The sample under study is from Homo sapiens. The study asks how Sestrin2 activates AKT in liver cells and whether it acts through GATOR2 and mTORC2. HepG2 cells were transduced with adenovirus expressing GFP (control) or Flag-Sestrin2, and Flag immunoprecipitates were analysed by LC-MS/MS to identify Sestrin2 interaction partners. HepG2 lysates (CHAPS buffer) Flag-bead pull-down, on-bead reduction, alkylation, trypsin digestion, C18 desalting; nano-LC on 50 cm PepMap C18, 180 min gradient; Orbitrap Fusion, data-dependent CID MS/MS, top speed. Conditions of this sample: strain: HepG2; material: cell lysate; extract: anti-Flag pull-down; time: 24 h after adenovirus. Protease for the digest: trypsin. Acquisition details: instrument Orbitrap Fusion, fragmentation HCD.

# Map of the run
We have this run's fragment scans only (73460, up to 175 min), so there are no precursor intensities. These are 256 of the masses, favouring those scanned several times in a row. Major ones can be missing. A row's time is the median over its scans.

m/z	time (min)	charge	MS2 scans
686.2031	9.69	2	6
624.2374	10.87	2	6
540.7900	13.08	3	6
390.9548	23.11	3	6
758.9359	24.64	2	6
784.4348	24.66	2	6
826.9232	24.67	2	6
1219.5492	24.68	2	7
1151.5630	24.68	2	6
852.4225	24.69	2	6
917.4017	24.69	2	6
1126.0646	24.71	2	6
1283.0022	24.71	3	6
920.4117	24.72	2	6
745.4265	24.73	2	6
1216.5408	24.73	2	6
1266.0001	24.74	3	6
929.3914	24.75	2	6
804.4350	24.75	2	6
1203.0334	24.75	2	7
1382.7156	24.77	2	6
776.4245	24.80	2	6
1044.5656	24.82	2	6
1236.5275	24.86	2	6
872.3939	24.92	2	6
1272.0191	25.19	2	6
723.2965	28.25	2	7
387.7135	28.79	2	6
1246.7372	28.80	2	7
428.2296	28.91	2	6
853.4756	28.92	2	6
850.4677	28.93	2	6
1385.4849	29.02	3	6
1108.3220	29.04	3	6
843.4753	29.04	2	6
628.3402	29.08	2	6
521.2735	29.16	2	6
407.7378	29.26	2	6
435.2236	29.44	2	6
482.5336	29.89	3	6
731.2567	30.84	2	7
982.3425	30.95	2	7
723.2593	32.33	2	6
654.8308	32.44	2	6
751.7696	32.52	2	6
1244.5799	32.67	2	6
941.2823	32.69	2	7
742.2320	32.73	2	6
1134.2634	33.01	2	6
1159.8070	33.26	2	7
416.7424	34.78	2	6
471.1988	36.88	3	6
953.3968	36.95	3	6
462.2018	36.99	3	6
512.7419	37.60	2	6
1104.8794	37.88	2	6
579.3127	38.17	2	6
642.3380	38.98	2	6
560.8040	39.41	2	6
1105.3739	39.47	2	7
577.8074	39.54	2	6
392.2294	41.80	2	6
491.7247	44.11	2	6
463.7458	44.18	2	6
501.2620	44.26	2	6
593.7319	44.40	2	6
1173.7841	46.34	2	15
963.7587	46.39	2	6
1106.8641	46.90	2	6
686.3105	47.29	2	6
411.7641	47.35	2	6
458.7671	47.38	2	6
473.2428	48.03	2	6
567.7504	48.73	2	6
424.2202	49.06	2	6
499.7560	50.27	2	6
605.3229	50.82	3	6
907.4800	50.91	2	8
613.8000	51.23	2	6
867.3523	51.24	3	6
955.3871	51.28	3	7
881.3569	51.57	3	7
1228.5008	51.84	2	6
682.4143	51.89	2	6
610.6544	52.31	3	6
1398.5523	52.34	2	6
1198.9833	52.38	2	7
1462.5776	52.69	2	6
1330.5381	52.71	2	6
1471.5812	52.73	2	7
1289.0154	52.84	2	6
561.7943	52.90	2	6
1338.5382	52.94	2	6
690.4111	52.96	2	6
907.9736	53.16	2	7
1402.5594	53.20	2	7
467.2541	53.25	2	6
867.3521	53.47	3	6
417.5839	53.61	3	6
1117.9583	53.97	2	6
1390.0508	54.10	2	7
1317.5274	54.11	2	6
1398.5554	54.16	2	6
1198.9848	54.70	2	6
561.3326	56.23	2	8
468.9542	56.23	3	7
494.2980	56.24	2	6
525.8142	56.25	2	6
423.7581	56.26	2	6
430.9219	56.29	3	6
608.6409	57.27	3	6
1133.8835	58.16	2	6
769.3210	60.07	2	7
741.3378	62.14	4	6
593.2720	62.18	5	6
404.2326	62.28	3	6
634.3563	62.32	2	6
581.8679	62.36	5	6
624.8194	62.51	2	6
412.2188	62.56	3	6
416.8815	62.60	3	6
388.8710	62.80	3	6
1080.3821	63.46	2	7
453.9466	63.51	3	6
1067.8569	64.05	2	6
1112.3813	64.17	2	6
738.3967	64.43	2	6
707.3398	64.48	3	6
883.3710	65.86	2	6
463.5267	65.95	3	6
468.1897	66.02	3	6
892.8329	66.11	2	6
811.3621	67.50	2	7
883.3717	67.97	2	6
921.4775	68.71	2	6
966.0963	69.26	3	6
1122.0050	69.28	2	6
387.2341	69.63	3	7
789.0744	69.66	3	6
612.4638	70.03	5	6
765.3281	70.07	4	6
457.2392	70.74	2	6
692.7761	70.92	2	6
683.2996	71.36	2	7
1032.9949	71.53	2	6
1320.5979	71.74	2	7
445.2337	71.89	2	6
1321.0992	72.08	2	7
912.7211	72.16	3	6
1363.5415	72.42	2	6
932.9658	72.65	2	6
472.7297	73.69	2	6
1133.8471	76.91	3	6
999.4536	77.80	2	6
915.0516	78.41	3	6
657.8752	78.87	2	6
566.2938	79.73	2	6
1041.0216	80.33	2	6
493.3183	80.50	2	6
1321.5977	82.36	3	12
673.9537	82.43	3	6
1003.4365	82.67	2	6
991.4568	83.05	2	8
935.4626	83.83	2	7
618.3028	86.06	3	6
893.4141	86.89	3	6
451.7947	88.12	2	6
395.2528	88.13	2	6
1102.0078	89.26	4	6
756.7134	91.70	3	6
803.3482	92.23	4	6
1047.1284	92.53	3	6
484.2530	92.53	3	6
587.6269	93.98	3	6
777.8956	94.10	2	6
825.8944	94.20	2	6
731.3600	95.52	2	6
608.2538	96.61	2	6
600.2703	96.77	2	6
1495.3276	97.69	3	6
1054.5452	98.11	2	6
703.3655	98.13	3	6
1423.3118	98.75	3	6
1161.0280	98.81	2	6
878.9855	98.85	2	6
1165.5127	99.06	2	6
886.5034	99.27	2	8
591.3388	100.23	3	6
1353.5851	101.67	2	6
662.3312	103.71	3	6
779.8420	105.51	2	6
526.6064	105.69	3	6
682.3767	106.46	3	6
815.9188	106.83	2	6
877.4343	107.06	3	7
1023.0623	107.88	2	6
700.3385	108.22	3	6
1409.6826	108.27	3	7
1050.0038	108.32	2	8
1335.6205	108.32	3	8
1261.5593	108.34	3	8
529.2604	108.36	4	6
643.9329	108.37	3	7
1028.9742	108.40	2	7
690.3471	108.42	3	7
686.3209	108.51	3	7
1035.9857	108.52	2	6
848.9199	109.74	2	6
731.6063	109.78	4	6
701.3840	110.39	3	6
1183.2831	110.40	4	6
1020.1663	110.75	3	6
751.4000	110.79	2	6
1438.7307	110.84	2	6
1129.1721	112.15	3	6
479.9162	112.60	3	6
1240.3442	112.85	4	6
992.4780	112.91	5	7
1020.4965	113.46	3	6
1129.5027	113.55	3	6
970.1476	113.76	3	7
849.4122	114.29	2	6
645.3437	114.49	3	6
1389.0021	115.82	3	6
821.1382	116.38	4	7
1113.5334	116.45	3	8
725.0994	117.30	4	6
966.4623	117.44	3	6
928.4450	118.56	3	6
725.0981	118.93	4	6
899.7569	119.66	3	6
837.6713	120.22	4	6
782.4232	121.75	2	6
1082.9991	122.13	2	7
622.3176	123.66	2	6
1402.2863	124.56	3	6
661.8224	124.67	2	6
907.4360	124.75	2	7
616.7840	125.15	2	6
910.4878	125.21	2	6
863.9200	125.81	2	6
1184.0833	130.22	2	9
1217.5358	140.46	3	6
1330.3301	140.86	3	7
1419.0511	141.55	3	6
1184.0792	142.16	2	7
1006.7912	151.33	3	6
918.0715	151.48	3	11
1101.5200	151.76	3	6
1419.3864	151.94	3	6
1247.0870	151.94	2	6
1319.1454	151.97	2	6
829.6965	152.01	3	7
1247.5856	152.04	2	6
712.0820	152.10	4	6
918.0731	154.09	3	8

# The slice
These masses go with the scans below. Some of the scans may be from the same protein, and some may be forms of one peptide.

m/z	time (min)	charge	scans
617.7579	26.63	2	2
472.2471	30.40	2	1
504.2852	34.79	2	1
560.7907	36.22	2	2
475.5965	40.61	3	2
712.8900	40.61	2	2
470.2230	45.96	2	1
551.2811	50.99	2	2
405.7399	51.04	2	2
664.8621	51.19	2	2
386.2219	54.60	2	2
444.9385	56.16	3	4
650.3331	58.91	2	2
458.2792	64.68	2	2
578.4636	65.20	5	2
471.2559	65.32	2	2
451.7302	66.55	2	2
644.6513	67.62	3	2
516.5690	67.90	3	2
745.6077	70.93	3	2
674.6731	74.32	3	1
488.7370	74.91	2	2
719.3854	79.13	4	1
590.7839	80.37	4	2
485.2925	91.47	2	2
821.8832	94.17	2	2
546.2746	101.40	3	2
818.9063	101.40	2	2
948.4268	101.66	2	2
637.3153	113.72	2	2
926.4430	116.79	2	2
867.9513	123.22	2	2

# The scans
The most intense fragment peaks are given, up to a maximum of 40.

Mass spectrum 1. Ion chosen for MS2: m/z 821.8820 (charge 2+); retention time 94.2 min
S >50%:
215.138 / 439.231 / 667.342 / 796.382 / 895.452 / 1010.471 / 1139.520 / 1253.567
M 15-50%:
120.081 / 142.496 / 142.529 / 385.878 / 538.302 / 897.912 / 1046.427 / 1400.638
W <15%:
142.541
Ranking: {"ELFNEDVEEVTYR": "99%"}
Protein: Nuclear prelamin A recognition factor (NARF, Q9UHQ1)
Matched peaks: immonium F (120.081) | a2 (215.138) | y3 (439.231) | y4 (538.302) | y5 (667.342) | y6 (796.382) | y7 (895.452) | y8 (1010.471) | y9 (1139.520) | y10 (1253.567) | y11 (1400.638)

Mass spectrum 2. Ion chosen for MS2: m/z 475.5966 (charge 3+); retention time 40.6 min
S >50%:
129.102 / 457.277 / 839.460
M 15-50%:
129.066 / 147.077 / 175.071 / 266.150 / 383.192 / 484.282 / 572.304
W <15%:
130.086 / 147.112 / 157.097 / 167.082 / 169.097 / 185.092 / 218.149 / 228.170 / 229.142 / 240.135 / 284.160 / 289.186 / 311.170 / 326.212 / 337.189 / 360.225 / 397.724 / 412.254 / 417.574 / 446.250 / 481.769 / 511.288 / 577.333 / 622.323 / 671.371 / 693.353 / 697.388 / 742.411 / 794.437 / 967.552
Ranking: {"SSPSVKPAVDPAAAK": "99%"}
Protein: Anamorsin (CIAPIN1, Q6FI81)
Matched peaks: y1-H2O (129.102) | y1-NH3 (130.086) | a2 (147.077) | y1 (147.112) | SP-CO internal (157.097) | SP-H2O internal (167.082) | PA internal (169.097) | b2 (175.071) | SP internal (185.092) | y2 (218.149) | VK internal (228.170) | y5++ (229.142) | PAA internal (240.135) | PSV-H2O internal (266.150) | PSV internal (284.160) | y3 (289.186) | PAAA internal (311.170) | y4 (360.225) | PAVD internal (383.192) | PSVK internal (412.254) | y13+++ (417.574) | y5 (457.277) | y10++ (484.282) | y6 (572.304) | y12++ (577.333) | y7 (671.371) | y8 (742.411) | y9 (839.460) | y10 (967.552)

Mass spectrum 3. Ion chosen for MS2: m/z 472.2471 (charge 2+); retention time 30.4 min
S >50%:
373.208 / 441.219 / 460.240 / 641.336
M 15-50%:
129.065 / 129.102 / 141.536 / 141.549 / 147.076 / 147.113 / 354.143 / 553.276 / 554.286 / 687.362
Ranking: {"QQNLSPEK": "99%"}
Protein: Nuclear prelamin A recognition factor (NARF, Q9UHQ1)
Matched peaks: y1-H2O (129.102) | y1 (147.113) | b3-NH3 (354.143) | y3 (373.208) | y4 (460.240) | b5-H2O (553.276) | y6 (687.362)

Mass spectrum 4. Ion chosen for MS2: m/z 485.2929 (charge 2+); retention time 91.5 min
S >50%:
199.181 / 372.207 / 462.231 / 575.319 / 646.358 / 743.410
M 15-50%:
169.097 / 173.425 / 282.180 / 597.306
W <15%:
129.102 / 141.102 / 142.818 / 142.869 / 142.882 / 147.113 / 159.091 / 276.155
Ranking: {"LIPALWEK": "99%"}
Protein: Pyroglutamyl-peptidase 1 (PGPEP1, Q9NXJ5)
Matched peaks: y1-H2O (129.102) | PA-CO internal (141.102) | y1 (147.113) | immonium W (159.091) | PA internal (169.097) | a2 (199.181) | y2 (276.155) | IPA internal (282.180) | y6++ (372.207) | y3 (462.231) | y4 (575.319) | PALWE internal (597.306) | y5 (646.358) | y6 (743.410)

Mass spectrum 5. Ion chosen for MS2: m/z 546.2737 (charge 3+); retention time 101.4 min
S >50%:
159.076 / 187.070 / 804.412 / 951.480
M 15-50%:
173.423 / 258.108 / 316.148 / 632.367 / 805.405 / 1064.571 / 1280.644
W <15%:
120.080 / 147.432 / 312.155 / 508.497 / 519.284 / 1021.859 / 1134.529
Ranking: {"DAAVDTLFGDLKEDK": "99%"}
Protein: Nuclear prelamin A recognition factor (NARF, Q9UHQ1)
Matched peaks: immonium F (120.080) | a2 (159.076) | b2 (187.070) | b3 (258.108) | y4 (519.284) | y5 (632.367) | y7 (804.412) | y8 (951.480) | y9 (1064.571) | y11 (1280.644)

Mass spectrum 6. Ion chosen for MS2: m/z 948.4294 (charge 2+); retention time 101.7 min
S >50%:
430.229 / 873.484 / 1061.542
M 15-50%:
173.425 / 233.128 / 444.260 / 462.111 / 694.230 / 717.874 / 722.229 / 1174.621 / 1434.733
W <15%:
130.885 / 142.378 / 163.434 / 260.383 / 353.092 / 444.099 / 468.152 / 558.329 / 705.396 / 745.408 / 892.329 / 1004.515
Ranking: {"C(pyrocam)ASC(cam)PYLGMPAFKPGEK": "70%", "other": "30%"}
Protein: Anamorsin (CIAPIN1, Q6FI81), if the peptide is right
Matched peaks: y4 (430.229) | b4-H2O (444.099) | PAFK internal (444.260) | b4 (462.111) | y5 (558.329) | a6 (694.230) | y6 (705.396) | y13++ (717.874) | b6 (722.229) | y8 (873.484) | b8 (892.329) | y9 (1004.515) | y10 (1061.542) | y11 (1174.621) | y13 (1434.733)

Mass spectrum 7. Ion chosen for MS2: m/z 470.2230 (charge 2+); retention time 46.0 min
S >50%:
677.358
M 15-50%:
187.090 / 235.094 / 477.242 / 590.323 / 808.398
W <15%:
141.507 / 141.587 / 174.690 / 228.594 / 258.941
Ranking: {"MMSLSQSR": "99%"}
Protein: Receptor-interacting serine/threonine-protein kinase 2 (RIPK2, O43353)
Matched peaks: a2 (235.094) | y4 (477.242) | y5 (590.323) | y6 (677.358) | y7 (808.398)

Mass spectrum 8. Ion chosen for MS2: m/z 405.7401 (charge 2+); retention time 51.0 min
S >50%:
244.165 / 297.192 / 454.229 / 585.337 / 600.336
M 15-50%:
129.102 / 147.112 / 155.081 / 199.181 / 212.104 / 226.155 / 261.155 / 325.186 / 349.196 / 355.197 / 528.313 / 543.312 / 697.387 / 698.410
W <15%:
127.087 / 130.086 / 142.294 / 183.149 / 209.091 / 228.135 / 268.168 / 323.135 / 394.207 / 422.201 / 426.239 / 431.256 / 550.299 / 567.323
Ranking: {"LPGGLEPK": "99%"}
Protein: Insulin-like growth factor-binding protein 4 (IGFBP4, P22692)
Matched peaks: PG-CO internal (127.087) | y1-H2O (129.102) | y1-NH3 (130.086) | y1 (147.112) | PG internal (155.081) | a2 (183.149) | PGG internal (212.104) | y2-H2O (226.155) | GGL internal (228.135) | y2 (244.165) | b3 (268.168) | a4 (297.192) | b4 (325.186) | y7++ (349.196) | y3-H2O (355.197) | PGGLE internal (454.229) | y5 (543.312) | b6 (567.323) | y6 (600.336) | y7 (697.387)

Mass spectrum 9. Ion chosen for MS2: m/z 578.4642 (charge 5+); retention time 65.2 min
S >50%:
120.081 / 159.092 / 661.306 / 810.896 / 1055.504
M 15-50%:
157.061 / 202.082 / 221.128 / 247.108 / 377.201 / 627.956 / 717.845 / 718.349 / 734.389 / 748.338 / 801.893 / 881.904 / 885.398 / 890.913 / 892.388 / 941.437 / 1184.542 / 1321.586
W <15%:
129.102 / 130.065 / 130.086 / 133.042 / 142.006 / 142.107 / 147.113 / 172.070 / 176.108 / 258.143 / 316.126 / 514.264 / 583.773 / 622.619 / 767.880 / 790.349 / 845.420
Ranking: {"SNWEAGNTFTC(cam)SVLHEGLHN(-nh3)HHTEK": "75%", "other": "25%"}
Matched peaks: immonium F (120.081) | y1-H2O (129.102) | y1-NH3 (130.086) | immonium C(cam) (133.042) | y1 (147.113) | immonium W (159.092) | GN internal (172.070) | b2 (202.082) | y2-H2O (258.143) | WE internal (316.126) | y3 (377.201) | y4 (514.264) | y10-H2O++ (583.773) | y16+++ (627.956) | y11++ (661.306) | y12++ (717.845) | y6 (748.338) | y14-H2O++ (801.893) | y14++ (810.896) | y15-H2O++ (881.904) | y7 (885.398) | y15++ (890.913) | y16++ (941.437) | y9 (1055.504) | y10 (1184.542) | y11 (1321.586)

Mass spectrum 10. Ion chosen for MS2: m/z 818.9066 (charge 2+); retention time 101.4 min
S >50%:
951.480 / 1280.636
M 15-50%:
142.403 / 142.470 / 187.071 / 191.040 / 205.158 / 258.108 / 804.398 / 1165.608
The same neutral mass as scan 5, in a different charge state and at about the same time. Recurring here: that scan's b2, b3, y8 and y11.
Ranking: {"DAAVDTLFGDLKEDK": "90%"}
Protein: Nuclear prelamin A recognition factor (NARF, Q9UHQ1)
Matched peaks: b2 (187.071) | b3 (258.108) | y8 (951.480) | y10 (1165.608) | y11 (1280.636)

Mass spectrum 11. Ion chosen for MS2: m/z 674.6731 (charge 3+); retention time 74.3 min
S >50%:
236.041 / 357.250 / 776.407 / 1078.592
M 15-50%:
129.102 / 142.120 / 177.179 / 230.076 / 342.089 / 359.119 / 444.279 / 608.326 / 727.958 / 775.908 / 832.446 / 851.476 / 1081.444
Ranking: {"DNEISTFHNLGNVHSPLK": "90%"}
Protein: Glypican-3 (GPC3, P51654)
Matched peaks: y1-H2O (129.102) | b2 (230.076) | b3-NH3 (342.089) | y3 (357.250) | b3 (359.119) | y4 (444.279) | y11++ (608.326) | y14++ (775.908) | y15++ (832.446) | y8 (851.476) | y10 (1078.592)

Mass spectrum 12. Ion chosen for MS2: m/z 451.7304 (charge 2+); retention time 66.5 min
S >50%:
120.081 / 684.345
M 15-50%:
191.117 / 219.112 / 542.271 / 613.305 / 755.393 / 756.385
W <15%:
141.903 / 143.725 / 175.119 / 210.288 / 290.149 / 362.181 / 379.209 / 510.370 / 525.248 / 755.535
Ranking: {"FAAAYGFR": "99%"}
Protein: Nuclear prelamin A recognition factor (NARF, Q9UHQ1)
Matched peaks: immonium F (120.081) | y1 (175.119) | a2 (191.117) | b2 (219.112) | b3 (290.149) | y3-NH3 (362.181) | y3 (379.209) | y4-NH3 (525.248) | y4 (542.271) | y5 (613.305) | y6 (684.345)

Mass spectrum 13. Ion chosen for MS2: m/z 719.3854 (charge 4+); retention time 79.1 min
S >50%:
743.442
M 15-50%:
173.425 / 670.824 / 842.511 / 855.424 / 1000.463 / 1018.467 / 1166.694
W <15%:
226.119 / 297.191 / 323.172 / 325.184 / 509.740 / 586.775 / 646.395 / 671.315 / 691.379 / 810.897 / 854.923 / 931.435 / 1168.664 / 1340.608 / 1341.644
Ranking: {"HLHSGQEAASPGPAPSLAPGAVVPTSVIAR": "90%"}
Protein: Tight junction-associated protein 1 (TJAP1, Q5JTD0)
Matched peaks: GPA internal (226.119) | PGPA internal (323.172) | b10++ (509.740) | b12++ (586.775) | y6 (646.395) | b14++ (670.824) | y7 (743.442) | b17-NH3++ (810.897) | y8 (842.511) | b18++ (854.923) | b18++ iso1 (855.424) | b9 (931.435) | b10-H2O (1000.463) | b10 (1018.467) | y12 (1166.694) | b14 (1340.608)

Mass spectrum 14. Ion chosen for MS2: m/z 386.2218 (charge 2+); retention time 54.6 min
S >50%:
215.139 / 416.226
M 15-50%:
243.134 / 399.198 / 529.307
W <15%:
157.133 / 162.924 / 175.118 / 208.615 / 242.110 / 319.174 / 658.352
Ranking: {"LEIPGSR": "99%"}
Protein: Tight junction-associated protein 1 (TJAP1, Q5JTD0) (or a close relative)
Matched peaks: y1 (175.118) | y4++ (208.615) | a2 (215.139) | b2 (243.134) | y3 (319.174) | y4-NH3 (399.198) | y4 (416.226) | y5 (529.307) | y6 (658.352)

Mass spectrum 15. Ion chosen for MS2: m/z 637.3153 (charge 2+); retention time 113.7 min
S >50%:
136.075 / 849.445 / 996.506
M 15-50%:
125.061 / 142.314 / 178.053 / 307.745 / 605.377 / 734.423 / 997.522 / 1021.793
Ranking: {"GGYFDEFGIIR": "90%"}
Protein: Glucose-6-phosphate 1-dehydrogenase (G6PD, P11413)
Matched peaks: immonium Y (136.075) | y5 (605.377) | y6 (734.423) | y7 (849.445) | y8 (996.506)

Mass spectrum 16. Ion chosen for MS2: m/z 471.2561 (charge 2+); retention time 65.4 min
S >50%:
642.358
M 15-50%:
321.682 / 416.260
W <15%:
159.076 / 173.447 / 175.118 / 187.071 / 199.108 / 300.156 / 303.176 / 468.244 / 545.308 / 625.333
Ranking: {"DALPELQR": "99%"}
Protein: Tight junction-associated protein 1 (TJAP1, Q5JTD0)
Matched peaks: a2 (159.076) | y1 (175.118) | b2 (187.071) | b3 (300.156) | y2 (303.176) | y5++ (321.682) | y3 (416.260) | PELQ internal (468.244) | y4 (545.308) | y5-NH3 (625.333) | y5 (642.358)

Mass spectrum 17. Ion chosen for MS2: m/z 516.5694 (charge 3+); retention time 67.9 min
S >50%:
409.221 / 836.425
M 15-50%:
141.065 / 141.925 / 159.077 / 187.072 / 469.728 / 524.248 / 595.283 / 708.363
Ranking: {"GELDC(cam)HQLADSFR": "99%"}
Protein: Insulin-like growth factor-binding protein 4 (IGFBP4, P22692)
Matched peaks: a2 (159.077) | b2 (187.072) | y3 (409.221) | y4 (524.248) | y5 (595.283) | y6 (708.363) | y7 (836.425)

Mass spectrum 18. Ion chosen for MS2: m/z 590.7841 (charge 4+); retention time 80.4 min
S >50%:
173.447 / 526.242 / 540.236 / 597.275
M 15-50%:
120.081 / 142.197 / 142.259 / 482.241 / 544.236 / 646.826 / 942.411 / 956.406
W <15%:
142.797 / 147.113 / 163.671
Ranking: {"VC(cam)FHPTEAHVLLSGSQDGFMK": "90%"}
Protein: GATOR2 complex protein WDR24 (WDR24, Q96S15)
Matched peaks: immonium F (120.081) | y1 (147.113) | y4 (482.241) | y10-H2O++ (526.242) | b9++ (540.236) | b4 (544.236) | y5 (597.275) | b8 (942.411) | y9 (956.406)

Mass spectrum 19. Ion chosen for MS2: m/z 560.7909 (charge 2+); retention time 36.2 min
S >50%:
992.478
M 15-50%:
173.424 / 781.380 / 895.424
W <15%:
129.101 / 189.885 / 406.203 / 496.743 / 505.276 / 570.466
Ranking: {"KPNFEVGSSR": "99%"}
Protein: Anamorsin (CIAPIN1, Q6FI81)
Matched peaks: y4 (406.203) | y9++ (496.743) | y5 (505.276) | y7 (781.380) | y8 (895.424) | y9 (992.478)

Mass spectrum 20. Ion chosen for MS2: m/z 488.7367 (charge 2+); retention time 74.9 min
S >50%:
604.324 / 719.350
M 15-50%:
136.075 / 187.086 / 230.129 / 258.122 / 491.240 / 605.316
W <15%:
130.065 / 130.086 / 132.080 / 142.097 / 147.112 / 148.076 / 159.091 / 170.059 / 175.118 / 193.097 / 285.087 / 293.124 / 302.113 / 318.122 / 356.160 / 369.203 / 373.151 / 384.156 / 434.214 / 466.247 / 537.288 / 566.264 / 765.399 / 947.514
Ranking: no peptide assigned

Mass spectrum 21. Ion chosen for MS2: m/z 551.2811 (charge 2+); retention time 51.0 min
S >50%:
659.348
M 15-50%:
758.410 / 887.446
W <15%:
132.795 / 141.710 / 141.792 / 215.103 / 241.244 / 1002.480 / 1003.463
Ranking: {"VDEVGGEALGR": "90%"}
Protein: Hemoglobin fetal subunit beta (P02081, Bos taurus) (or a close relative), a common contaminant
Matched peaks: b2 (215.103) | y7 (659.348) | y8 (758.410) | y9 (887.446) | y10 (1002.480)

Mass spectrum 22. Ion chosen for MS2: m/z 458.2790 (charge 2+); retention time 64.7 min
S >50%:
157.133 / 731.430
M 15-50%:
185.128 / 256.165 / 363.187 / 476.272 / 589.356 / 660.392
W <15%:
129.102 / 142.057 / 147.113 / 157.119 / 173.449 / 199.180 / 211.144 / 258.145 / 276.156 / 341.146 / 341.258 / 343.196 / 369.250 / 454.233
Ranking: {"AIAALISEK": "99%"}
Protein: DnaJ homolog subfamily C member 10 (DNAJC10, Q8IXB1)
Matched peaks: y1-H2O (129.102) | y1 (147.113) | a2 (157.133) | b2 (185.128) | b3 (256.165) | y2-H2O (258.145) | y2 (276.156) | y3 (363.187) | IAAL internal (369.250) | y4 (476.272) | y5 (589.356) | y6 (660.392) | y7 (731.430)

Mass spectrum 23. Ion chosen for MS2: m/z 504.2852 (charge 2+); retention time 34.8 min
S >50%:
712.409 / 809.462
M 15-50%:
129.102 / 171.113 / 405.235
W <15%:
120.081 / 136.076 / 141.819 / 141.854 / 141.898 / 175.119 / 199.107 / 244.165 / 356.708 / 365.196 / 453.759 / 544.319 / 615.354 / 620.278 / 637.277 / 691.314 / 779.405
Ranking: {"TPPPAAVAQR": "99%"}
Protein: Tight junction-associated protein 1 (TJAP1, Q5JTD0)
Matched peaks: a2 (171.113) | y1 (175.119) | b2 (199.107) | y7++ (356.708) | y8++ (405.235) | y9++ (453.759) | y5 (544.319) | y6 (615.354) | y7 (712.409) | y8 (809.462)

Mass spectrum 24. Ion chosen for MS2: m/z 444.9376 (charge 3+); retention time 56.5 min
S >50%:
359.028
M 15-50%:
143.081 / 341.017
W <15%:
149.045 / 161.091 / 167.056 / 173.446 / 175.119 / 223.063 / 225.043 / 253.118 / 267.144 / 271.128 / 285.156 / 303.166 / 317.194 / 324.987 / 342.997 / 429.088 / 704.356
Ranking: no confident match

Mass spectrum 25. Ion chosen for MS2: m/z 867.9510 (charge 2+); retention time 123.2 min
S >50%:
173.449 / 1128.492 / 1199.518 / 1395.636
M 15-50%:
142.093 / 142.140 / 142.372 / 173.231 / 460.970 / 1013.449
Ranking: {"LLIPVADGMNEMYLR": "90%"}
Protein: Fermitin family homolog 1 (FERMT1, Q9BQL6)
Matched peaks: y8 (1013.449) | y9 (1128.492) | y10 (1199.518) | y12 (1395.636)

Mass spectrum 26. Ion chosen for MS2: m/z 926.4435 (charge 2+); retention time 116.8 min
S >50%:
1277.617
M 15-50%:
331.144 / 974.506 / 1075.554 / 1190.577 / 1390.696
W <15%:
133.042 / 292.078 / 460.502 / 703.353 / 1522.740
Ranking: {"AVC(cam)MLSN(deam)TTAVAEAWAR": "90%"}
Protein: Tubulin alpha-1C chain (TUBA1C, Q9BQE3)
Matched peaks: immonium C(cam) (133.042) | C(cam)M internal (292.078) | b3 (331.144) | y6 (703.353) | y9 (974.506) | y10 (1075.554) | y11 (1190.577) | y12 (1277.617) | y13 (1390.696)

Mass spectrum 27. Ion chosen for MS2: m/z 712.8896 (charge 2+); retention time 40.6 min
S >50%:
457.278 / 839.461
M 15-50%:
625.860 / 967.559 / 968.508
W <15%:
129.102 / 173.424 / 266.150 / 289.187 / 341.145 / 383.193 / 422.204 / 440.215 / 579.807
The same neutral mass as scan 2, at another charge and at about the same time. Shared peaks include scan 2's y3, y5, y9 and y10.
Ranking: {"SSPSVKPAVDPAAAK": "90%"}
Protein: Anamorsin (CIAPIN1, Q6FI81)
Matched peaks: y1-H2O (129.102) | y3 (289.187) | b4-H2O (341.145) | PAVD internal (383.193) | b5-H2O (440.215) | y5 (457.278) | y13++ (625.860) | y9 (839.461) | y10 (967.559) | b10 (968.508)

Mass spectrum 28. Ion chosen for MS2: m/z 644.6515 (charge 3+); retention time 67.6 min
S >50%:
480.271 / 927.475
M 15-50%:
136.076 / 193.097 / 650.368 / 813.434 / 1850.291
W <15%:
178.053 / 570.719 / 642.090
Ranking: {"GYTQDNNIVNYGIPAHR": "90%"}
Protein: Latent-transforming growth factor beta-binding protein 3 (LTBP3, Q9NS15)
Matched peaks: immonium Y (136.076) | a2 (193.097) | y4 (480.271) | y6 (650.368) | y7 (813.434) | y8 (927.475)

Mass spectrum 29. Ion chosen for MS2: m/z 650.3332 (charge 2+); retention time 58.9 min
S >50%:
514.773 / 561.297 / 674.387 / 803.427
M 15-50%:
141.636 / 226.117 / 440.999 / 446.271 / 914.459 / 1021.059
Ranking: {"IGYYEIDRTIG": "90%"}
Protein: Serine/threonine-protein kinase SIK3 (SIK3, Q9Y2K2)
Matched peaks: y4 (446.271) | y5 (561.297) | y6 (674.387) | y7 (803.427)

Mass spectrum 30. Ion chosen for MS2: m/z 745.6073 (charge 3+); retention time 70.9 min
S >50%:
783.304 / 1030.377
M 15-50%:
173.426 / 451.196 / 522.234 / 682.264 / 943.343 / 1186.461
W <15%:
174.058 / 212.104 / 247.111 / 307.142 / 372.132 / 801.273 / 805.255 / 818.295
Ranking: {"(ac)-MDPNC(cam)SC(cam)AAGVSC(cam)TC(cam)AGSC(cam)K": "90%"}
Protein: Metallothionein-1F (MT1F, P04733)
Matched peaks: b1 (174.058) | PN internal (212.104) | y2 (307.142) | PNC(cam) internal (372.132) | y4 (451.196) | y5 (522.234) | y6 (682.264) | y7 (783.304) | y8 (943.343) | y9 (1030.377) | y11 (1186.461)

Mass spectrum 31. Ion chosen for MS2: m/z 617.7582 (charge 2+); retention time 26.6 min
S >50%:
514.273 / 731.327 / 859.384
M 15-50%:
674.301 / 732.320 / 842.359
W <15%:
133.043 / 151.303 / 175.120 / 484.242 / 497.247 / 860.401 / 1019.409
Ranking: {"GASC(cam)QGC(cam)PNQR": "99%"}
Protein: Cytosolic Fe-S cluster assembly factor NUBP1 (NUBP1, P53384)
Matched peaks: immonium C(cam) (133.043) | y1 (175.120) | y4-NH3 (497.247) | y4 (514.273) | y5 (674.301) | y6 (731.327) | y7-NH3 (842.359) | y7 (859.384) | y8 (1019.409)

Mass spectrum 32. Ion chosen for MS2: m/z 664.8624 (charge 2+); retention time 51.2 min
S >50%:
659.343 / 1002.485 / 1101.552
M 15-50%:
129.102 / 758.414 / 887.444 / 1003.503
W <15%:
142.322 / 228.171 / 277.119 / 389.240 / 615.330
Against scan 21, this peptide measures about 227.16 Da heavier. The peaks in common include that scan's y7, y8 and y10.
Ranking: {"VKVDEVGGEALGR": "99%"}
Protein: Hemoglobin fetal subunit beta (P02081, Bos taurus) (or a close relative), a common contaminant
Matched peaks: b2 (228.171) | y12++ (615.330) | y7 (659.343) | y8 (758.414) | y10 (1002.485) | y11 (1101.552)

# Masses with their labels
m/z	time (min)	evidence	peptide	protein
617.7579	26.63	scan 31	GASC(cam)QGC(cam)PNQR	NUBP1
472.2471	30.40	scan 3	QQNLSPEK	NARF
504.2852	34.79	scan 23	TPPPAAVAQR	TJAP1
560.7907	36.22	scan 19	KPNFEVGSSR	CIAPIN1
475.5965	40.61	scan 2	SSPSVKPAVDPAAAK	CIAPIN1
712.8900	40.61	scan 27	SSPSVKPAVDPAAAK	CIAPIN1
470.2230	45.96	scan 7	MMSLSQSR	RIPK2
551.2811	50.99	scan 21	VDEVGGEALGR	Hemoglobin fetal subunit beta (P02081) of Bos taurus (or a close relative), a contaminant
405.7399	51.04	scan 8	LPGGLEPK	IGFBP4
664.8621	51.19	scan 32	VKVDEVGGEALGR	Hemoglobin fetal subunit beta (P02081) of Bos taurus (or a close relative), a contaminant
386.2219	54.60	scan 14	LEIPGSR	TJAP1 (or a close relative)
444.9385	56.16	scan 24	unknown	-
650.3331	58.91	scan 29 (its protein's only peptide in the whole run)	IGYYEIDRTIG	SIK3 (rests on one peptide)
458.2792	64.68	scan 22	AIAALISEK	DNAJC10
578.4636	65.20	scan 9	SNWEAGNTFTC(cam)SVLHEGLHN(-nh3)HHTEK (uncertain)	-
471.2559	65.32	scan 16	DALPELQR	TJAP1
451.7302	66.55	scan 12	FAAAYGFR	NARF
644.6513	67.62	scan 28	GYTQDNNIVNYGIPAHR	LTBP3
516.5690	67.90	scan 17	GELDC(cam)HQLADSFR	IGFBP4
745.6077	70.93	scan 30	(ac)-MDPNC(cam)SC(cam)AAGVSC(cam)TC(cam)AGSC(cam)K	MT1F
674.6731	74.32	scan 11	DNEISTFHNLGNVHSPLK	GPC3
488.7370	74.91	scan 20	unknown	-
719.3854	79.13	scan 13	HLHSGQEAASPGPAPSLAPGAVVPTSVIAR	TJAP1
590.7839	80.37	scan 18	VC(cam)FHPTEAHVLLSGSQDGFMK	WDR24
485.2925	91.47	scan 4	LIPALWEK	PGPEP1
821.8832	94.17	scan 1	ELFNEDVEEVTYR	NARF
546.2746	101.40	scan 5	DAAVDTLFGDLKEDK	NARF
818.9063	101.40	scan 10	DAAVDTLFGDLKEDK	NARF
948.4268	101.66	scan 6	C(pyrocam)ASC(cam)PYLGMPAFKPGEK (uncertain)	CIAPIN1, if the peptide is right
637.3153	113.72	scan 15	GGYFDEFGIIR	G6PD
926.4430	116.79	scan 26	AVC(cam)MLSN(deam)TTAVAEAWAR	TUBA1C
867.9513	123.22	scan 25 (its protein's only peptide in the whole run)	LLIPVADGMNEMYLR	FERMT1 (rests on one peptide)

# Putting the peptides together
- Scans 1, 3, 5, 10 and 12: 4 peptides of Nuclear prelamin A recognition factor (NARF, Q9UHQ1). These scans cover residues 212-219, 272-286, 309-321 and 343-350 of its 456 residues.
- Scans 2, 19 and 27: 2 peptides of Anamorsin (CIAPIN1, Q6FI81). These scans cover residues 163-172 and 182-196 of its 312 residues. Scan 6 may belong here too.
- Scans 8 and 17: 2 peptides of Insulin-like growth factor-binding protein 4 (IGFBP4, P22692). These scans cover residues 237-257 of its 258 residues.
- Scans 13, 14, 16 and 23: 4 peptides of Tight junction-associated protein 1 (TJAP1, Q5JTD0). These scans cover residues 23-29, 205-234, 422-431 and 437-444 of its 557 residues. 1 of the peptides could also come from a close relative.
- Scans 21 and 32: 2 peptides of Hemoglobin fetal subunit beta (P02081, Bos taurus), a common contaminant. These scans cover residues 17-29 of its 145 residues.